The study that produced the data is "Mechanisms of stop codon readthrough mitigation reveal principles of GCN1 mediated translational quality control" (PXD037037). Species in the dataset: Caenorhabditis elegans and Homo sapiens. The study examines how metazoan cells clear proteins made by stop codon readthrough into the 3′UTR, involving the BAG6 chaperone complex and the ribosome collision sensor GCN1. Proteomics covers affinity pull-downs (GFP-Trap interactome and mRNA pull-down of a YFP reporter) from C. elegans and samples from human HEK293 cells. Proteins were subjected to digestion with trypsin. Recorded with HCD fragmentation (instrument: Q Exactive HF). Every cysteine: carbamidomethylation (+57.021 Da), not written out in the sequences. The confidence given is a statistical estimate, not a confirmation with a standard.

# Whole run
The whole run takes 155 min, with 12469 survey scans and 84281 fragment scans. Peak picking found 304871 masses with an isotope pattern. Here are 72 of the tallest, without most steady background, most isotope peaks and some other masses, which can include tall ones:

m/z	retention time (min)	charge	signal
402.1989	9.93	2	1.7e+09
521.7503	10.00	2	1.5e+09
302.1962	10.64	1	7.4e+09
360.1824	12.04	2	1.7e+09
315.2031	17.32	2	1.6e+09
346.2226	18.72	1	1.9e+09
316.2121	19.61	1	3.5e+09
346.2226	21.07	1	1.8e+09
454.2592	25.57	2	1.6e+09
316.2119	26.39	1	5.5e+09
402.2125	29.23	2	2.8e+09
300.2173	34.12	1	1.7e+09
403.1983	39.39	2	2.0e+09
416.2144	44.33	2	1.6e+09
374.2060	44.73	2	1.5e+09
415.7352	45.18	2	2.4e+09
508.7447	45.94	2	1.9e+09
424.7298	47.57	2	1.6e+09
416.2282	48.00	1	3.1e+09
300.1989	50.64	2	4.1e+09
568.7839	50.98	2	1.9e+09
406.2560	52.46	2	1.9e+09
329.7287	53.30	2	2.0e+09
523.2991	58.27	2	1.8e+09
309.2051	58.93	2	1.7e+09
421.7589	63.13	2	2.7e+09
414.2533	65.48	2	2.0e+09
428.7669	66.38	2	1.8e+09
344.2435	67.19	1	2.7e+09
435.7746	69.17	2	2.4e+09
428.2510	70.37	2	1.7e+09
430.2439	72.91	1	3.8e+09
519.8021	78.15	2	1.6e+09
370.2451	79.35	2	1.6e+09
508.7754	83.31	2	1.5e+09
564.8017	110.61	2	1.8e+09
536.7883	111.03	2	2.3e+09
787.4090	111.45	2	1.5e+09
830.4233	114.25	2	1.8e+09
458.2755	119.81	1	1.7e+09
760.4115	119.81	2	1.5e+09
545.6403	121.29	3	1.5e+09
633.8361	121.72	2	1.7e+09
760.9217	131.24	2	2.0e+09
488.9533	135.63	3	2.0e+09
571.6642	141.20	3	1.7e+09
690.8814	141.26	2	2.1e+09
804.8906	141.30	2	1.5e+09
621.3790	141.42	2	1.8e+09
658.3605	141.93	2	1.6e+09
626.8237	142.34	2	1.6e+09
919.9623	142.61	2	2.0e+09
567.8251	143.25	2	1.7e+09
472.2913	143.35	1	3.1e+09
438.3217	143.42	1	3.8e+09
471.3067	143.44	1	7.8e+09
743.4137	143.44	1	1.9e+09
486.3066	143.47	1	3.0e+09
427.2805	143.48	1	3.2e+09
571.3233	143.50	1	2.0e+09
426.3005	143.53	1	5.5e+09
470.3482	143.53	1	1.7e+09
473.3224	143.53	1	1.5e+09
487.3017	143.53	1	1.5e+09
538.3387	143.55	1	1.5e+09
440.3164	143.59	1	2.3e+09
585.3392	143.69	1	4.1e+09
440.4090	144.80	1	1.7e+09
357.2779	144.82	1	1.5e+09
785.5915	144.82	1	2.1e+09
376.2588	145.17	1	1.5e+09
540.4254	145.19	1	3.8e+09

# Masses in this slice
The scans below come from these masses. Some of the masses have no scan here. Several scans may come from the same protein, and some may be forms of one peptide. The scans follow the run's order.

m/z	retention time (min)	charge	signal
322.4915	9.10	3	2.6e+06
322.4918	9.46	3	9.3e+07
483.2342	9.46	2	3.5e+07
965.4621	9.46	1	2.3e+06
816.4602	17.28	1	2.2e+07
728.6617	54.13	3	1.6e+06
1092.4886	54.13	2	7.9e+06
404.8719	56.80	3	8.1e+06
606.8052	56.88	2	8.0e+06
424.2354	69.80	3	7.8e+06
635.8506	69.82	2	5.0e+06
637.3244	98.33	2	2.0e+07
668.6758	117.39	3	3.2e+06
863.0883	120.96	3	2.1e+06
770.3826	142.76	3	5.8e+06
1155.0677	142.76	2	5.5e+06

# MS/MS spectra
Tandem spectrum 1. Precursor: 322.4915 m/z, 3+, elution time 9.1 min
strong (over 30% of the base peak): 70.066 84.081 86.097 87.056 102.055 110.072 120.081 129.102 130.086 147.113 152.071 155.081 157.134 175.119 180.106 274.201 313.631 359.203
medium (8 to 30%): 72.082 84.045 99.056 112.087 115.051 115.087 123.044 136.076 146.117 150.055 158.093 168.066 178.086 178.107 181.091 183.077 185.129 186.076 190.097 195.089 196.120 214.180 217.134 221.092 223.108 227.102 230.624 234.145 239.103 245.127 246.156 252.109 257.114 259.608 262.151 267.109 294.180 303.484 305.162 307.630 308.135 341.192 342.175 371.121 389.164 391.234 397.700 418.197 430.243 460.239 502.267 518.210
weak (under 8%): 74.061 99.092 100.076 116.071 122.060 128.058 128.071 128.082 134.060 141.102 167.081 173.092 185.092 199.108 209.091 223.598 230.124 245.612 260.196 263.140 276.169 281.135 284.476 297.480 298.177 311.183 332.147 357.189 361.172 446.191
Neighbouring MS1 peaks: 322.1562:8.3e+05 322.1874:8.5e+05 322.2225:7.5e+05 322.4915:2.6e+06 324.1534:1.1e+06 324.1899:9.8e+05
Proposed peptides:
1. GGGHHEPFK | confident
Annotation: 70.066: imm. P, 74.061: y1^2, 84.045: imm. E-H2O, 84.081: imm. K-NH3, 87.056: a2, 102.055: imm. E, 110.072: imm. H, 115.051: b2, 120.081: imm. F, 129.102: y1-H2O, 130.086: y1-NH3, 147.113: y1, 196.120: y3^2, 223.598: b5^2, 252.109: int GGH, 276.169: y2-H2O, 284.476: y7^3, 294.180: y2, 303.484: y8^3, 332.147: int GHH, 391.234: y3, 397.700: y6^2, 418.197: a5, 446.191: b5, 502.267: y4-H2O

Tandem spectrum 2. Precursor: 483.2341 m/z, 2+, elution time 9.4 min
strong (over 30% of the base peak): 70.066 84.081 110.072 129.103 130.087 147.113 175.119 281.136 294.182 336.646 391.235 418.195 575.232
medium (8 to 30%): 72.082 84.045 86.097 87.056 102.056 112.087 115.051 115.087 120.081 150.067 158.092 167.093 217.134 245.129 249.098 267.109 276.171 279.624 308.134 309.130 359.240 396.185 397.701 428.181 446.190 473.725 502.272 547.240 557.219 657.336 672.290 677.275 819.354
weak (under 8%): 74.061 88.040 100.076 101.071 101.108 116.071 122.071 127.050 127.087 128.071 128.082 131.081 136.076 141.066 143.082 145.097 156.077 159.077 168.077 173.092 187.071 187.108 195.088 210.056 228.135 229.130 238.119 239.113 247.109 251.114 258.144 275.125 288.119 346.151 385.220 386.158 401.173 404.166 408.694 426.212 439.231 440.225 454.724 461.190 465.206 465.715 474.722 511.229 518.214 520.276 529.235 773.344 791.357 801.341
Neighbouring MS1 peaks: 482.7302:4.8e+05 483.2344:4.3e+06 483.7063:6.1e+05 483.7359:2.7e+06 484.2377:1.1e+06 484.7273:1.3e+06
Same neutral mass as scan 1, in a different charge state and at about the same time. The peaks in common include scan 1's b2, b5, y1, y2, y3 and y6^2.
Proposed peptides:
1. GGGHHEPFK | confident
Annotation: 70.066: imm. P, 84.045: imm. E-H2O, 84.081: imm. K-NH3, 87.056: a2, 101.108: imm. K, 102.056: imm. E, 110.072: imm. H, 115.051: b2, 120.081: imm. F, 129.103: y1-H2O, 130.087: y1-NH3, 147.113: y1, 167.093: int GH-CO, 195.088: int GH, 217.134: int PF-CO, 239.113: int HE-CO, 245.129: int PF, 249.098: int HE-H2O, 267.109: int HE, 275.125: int HH, 276.171: y2-H2O, 281.136: a4, 288.119: b6^2, 294.182: y2, 309.130: b4, 336.646: b7^2, 386.158: int HHE-H2O, 391.235: y3, 397.701: y6^2, 401.173: b8-H2O^2, 404.166: int HHE, 418.195: a5, 426.212: y7^2, 428.181: b5-H2O, 446.190: b5, 454.724: y8^2, 461.190: int GHHE, 474.722: prec-NH3^2, 502.272: y4-H2O, 511.229: int HEPF, 520.276: y4, 547.240: a6, 557.219: b6-H2O, 575.232: b6, 657.336: y5, 672.290: b7, 791.357: a8, 801.341: b8-H2O, 819.354: b8

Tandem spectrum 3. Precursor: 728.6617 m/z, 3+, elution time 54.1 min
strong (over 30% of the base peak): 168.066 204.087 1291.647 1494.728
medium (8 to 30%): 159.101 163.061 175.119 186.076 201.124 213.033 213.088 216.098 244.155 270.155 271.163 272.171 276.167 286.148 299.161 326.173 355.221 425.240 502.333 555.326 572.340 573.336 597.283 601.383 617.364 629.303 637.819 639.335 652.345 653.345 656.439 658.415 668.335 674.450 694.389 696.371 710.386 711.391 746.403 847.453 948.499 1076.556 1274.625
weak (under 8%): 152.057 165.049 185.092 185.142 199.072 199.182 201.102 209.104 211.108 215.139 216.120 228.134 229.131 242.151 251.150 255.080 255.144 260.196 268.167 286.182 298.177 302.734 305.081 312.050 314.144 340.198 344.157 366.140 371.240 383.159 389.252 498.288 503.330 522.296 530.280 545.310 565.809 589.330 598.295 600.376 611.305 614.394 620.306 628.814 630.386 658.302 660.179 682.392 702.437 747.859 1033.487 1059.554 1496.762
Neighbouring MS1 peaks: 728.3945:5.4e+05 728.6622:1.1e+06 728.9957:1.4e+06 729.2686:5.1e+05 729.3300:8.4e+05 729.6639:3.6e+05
Proposed peptides:
1. TN(HexNAc2Hex3)QTTEDLLTR | probable
Annotation: 168.066: HexNAc-2H2O, 175.119: y1, 186.076: HexNAc-H2O, 199.072: b2-NH3, 204.087: HexNAc, 216.098: b2, 276.167: y2, 344.157: b3, 366.140: HexHexNAc, 371.240: y3-H2O, 389.252: y3, 502.333: y4, 617.364: y5, 746.403: y6, 847.453: y7, 948.499: y8, 1076.556: y9, 1291.647: Y0, 1494.728: Y1

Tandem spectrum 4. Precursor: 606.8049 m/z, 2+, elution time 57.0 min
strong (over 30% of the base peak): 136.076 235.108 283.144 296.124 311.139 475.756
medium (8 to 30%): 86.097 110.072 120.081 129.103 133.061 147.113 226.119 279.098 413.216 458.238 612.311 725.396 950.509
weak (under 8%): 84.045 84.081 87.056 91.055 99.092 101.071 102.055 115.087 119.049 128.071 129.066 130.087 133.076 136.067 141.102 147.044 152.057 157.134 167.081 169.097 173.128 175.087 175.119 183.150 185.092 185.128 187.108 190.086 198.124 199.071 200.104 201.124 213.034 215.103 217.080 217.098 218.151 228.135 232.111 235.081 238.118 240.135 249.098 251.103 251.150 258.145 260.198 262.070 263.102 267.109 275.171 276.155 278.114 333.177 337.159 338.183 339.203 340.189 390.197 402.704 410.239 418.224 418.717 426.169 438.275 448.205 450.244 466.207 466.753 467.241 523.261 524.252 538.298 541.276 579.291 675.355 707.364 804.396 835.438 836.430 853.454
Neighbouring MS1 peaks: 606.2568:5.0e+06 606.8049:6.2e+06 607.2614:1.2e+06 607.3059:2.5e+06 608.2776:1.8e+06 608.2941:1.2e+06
Proposed peptides:
1. DFPQLAQHEK | confident
Annotation: 84.045: imm. E-H2O, 84.081: imm. K-NH3, 86.097: imm. L/I, 101.071: imm. Q, 102.055: imm. E, 110.072: imm. H, 120.081: imm. F, 129.103: y1-H2O, 130.087: y1-NH3, 147.113: y1, 235.108: a2, 258.145: y2-H2O, 263.102: b2, 276.155: y2, 339.203: int PQL, 410.239: int PQLA, 413.216: y3, 418.224: y7-H2O^2, 418.717: y7-NH3^2, 450.244: int LAQH, 466.207: int AQHE, 466.753: y8-H2O^2, 467.241: y8-NH3^2, 475.756: y8^2, 523.261: y4-H2O, 524.252: y4-NH3, 538.298: int PQLAQ, 541.276: y4, 612.311: y5, 675.355: int PQLAQH, 725.396: y6, 835.438: y7-H2O, 836.430: y7-NH3, 853.454: y7, 950.509: y8

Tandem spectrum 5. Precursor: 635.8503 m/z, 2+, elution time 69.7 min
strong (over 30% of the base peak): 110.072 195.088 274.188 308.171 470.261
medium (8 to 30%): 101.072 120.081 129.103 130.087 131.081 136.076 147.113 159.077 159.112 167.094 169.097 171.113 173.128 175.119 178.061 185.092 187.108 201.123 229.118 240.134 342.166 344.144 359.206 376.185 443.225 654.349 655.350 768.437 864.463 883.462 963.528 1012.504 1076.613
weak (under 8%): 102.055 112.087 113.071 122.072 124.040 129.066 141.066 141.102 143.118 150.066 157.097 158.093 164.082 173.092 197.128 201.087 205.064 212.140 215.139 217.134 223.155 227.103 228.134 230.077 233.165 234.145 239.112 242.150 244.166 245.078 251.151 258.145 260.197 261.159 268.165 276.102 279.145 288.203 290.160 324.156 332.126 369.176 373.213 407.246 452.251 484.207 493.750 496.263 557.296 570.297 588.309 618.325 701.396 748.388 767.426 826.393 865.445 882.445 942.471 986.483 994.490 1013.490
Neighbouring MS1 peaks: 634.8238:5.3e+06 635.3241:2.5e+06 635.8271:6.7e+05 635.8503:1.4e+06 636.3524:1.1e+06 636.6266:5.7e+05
Proposed peptides:
1. GHIVYLQADVR | confident
Annotation: 101.072: imm. Q, 110.072: imm. H, 112.087: imm. R-NH3, 136.076: imm. Y, 158.093: y1-NH3, 167.094: a2, 175.119: y1, 195.088: b2, 274.188: y2, 290.160: b3-H2O, 308.171: b3, 443.225: y4-NH3, 588.309: y5, 701.396: y6, 864.463: y7, 963.528: y8, 1076.613: y9
Further peaks fit a co-eluting peptide: GTVEDLPSPPEK (2+, m/z 634.82): 147.113: y1, 159.077: b2, 258.145: b3, 470.261: y4, 557.296: y5, 654.349: y6, 767.426: y7

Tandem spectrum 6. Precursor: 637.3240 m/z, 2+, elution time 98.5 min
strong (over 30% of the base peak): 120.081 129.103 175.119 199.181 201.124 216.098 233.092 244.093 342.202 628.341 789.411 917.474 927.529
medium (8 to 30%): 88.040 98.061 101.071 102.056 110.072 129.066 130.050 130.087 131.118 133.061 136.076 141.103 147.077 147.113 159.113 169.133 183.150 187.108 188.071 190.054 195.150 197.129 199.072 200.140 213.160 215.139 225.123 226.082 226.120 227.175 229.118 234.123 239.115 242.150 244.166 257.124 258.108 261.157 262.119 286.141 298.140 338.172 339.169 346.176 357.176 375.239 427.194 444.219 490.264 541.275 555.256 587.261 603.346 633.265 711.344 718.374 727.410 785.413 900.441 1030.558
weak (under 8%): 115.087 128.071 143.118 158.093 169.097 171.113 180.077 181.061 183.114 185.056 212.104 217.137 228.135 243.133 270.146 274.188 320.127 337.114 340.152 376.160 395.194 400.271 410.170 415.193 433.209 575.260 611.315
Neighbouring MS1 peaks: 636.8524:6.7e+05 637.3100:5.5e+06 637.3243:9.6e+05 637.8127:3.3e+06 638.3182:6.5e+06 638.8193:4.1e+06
Proposed peptides:
1. NELQADIDSLR | confident
Annotation: 88.040: imm. D, 101.071: imm. Q, 102.056: imm. E, 158.093: y1-NH3, 175.119: y1, 216.098: a2, 226.082: b2-H2O, 244.093: b2, 339.169: b3-H2O, 340.152: b3-NH3, 357.176: b3, 375.239: y3, 490.264: y4, 603.346: y5, 718.374: y6, 789.411: y7, 900.441: y8-NH3, 917.474: y8, 1030.558: y9

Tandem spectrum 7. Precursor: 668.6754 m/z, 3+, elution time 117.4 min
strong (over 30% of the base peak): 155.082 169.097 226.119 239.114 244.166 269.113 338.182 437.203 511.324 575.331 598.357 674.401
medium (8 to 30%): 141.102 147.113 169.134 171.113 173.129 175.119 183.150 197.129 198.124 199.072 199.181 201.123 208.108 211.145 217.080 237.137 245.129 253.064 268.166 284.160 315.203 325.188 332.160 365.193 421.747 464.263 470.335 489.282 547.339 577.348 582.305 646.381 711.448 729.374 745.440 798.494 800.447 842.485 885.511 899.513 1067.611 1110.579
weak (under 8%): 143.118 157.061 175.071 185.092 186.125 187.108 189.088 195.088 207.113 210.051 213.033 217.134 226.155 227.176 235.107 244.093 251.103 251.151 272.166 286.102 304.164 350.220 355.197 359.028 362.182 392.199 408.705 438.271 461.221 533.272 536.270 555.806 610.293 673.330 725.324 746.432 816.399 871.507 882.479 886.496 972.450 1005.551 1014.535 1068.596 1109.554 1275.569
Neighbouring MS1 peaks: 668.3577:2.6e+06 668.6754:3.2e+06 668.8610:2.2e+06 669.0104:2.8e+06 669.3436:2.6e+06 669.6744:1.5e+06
Proposed peptides:
1. THVPFFSSSESSLSPVAPK | confident
Annotation: 147.113: y1, 226.155: y2-H2O, 239.114: b2, 244.166: y2, 268.166: int PVA, 284.160: int SPV, 315.203: y3, 338.182: b3, 355.197: int SPVA, 365.193: b6^2, 392.199: int PFF, 408.705: b7^2, 511.324: y5, 582.305: b5, 598.357: y6, 711.448: y7, 729.374: b6, 816.399: b7, 885.511: y9, 1275.569: b12-H2O

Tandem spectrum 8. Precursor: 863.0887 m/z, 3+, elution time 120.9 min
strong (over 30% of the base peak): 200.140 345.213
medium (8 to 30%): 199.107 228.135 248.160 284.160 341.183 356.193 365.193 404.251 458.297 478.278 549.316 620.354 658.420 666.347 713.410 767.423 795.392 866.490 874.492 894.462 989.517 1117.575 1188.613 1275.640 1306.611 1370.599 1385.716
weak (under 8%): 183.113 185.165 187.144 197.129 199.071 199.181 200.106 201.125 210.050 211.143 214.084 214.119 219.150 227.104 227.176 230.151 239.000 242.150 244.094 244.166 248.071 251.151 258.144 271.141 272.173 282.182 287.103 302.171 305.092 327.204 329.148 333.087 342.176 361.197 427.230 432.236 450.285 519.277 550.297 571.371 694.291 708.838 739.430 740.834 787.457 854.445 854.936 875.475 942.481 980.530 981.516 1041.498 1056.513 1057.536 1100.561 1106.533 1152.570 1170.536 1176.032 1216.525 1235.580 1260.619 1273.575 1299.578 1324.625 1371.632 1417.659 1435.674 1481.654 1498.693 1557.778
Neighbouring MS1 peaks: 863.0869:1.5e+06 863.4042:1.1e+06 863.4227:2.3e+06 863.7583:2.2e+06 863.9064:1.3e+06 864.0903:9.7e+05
Proposed peptides:
1. LNHLAAFVNDGCSAQDSESLLPTK | confident
Annotation: 183.113: int SL-H2O, 199.107: int PT, 199.181: int LL-CO, 200.140: a2, 201.125: int SL, 211.143: int LP, 214.119: int VN, 227.176: int LL, 228.135: b2, 230.151: y2-H2O, 244.094: int QD, 248.071: int CS, 248.160: y2, 251.151: int HL, 305.092: int GCS, 327.204: y3-H2O, 329.148: int VND, 333.087: int DGC, 345.213: y3, 365.193: b3, 450.285: a4, 458.297: y4, 478.278: b4, 549.316: b5, 620.354: b6, 658.420: y6, 739.430: a7, 767.423: b7, 787.457: y7, 866.490: b8, 874.492: y8, 980.530: b9, 989.517: y9, 1117.575: y10, 1152.570: b11, 1188.613: y11, 1275.640: y12, 1417.659: y13-H2O, 1435.674: y13

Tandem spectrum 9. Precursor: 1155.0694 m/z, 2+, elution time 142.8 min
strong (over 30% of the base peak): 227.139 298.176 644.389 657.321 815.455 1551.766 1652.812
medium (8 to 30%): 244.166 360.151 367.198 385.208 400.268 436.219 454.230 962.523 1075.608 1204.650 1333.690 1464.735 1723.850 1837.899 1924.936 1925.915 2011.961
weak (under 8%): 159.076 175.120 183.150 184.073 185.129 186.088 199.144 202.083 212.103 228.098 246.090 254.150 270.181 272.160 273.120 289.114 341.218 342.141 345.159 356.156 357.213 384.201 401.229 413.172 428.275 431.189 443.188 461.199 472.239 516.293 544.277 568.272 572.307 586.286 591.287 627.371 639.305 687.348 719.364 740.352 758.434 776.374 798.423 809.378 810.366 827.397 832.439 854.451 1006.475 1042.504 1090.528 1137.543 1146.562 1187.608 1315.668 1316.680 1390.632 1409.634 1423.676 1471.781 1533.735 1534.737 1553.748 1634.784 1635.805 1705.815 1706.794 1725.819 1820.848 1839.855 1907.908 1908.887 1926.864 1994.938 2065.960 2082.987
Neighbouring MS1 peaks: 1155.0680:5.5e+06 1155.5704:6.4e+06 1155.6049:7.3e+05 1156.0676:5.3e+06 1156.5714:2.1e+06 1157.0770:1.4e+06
Proposed peptides:
1. (ac)-ALASSNATSMEELFGNPFRPK | confident
Annotation: 159.076: int AS, 184.073: int SN-H2O, 185.129: int LA, 186.088: int NA, 199.144: a2, 202.083: int SN, 212.103: int NP, 227.139: b2, 244.166: y2, 254.150: int LAS-H2O, 270.181: a3, 272.160: int LAS, 273.120: int SNA, 289.114: int SSN, 298.176: b3, 357.213: a4, 360.151: int ASSN, 367.198: b4-H2O, 385.208: b4, 400.268: y3, 401.229: int PFR, 454.230: b5-H2O, 472.239: b5, 568.272: b6-H2O, 586.286: b6, 639.305: b7-H2O, 644.389: y5, 657.321: b7, 740.352: b8-H2O, 758.434: y6, 798.423: y7-NH3, 815.455: y7, 827.397: b9-H2O, 962.523: y8, 1006.475: y18^2, 1075.608: y9, 1146.562: prec-NH3^2, 1204.650: y10, 1333.690: y11, 1464.735: y12, 1534.737: y13-NH3, 1551.766: y13, 1652.812: y14, 1723.850: y15, 1837.899: y16, 1907.908: y17-NH3, 1924.936: y17, 1994.938: y18-NH3, 2011.961: y18, 2065.960: b19, 2082.987: y19

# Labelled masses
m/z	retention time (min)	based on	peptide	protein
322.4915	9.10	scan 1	GGGHHEPFK	ndub-3
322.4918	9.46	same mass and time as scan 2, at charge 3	GGGHHEPFK	ndub-3
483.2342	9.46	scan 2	GGGHHEPFK	ndub-3
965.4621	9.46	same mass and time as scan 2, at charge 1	GGGHHEPFK	ndub-3
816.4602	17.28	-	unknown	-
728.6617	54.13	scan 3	TN(HexNAc2Hex3)QTTEDLLTR	Transmembrane protein (Q9TYT8)
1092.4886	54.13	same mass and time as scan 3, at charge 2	TN(HexNAc2Hex3)QTTEDLLTR	Transmembrane protein (Q9TYT8)
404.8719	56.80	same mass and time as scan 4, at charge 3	DFPQLAQHEK	ndub-3
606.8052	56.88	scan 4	DFPQLAQHEK	ndub-3
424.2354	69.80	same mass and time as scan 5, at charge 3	GHIVYLQADVR	Transmembrane protein (Q9TYT8)
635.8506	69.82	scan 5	GHIVYLQADVR	Transmembrane protein (Q9TYT8)
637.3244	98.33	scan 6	NELQADIDSLR	Transmembrane protein (Q9TYT8)
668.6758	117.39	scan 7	THVPFFSSSESSLSPVAPK	Transmembrane protein (Q9TYT8)
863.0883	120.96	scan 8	LNHLAAFVNDGCSAQDSESLLPTK	Transmembrane protein (Q9TYT8)
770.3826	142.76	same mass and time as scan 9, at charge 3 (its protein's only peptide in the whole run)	(ac)-ALASSNATSMEELFGNPFRPK	C47G2.3 (rests on one peptide)
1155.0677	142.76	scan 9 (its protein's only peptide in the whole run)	(ac)-ALASSNATSMEELFGNPFRPK	C47G2.3 (rests on one peptide)

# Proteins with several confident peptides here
- Scans 1, 2 and 4: 2 peptides of NADH dehydrogenase [ubiquinone] 1 beta subcomplex subunit 3 (ndub-3, Q18095). These scans cover residues 2-10 and 22-31 of its 103 residues.
- Scans 3, 5, 6, 7 and 8: 5 peptides of Transmembrane protein (CELE_W05F2.3, Q9TYT8). These scans cover residues 89-118, 121-142 and 183-206 of its 222 residues.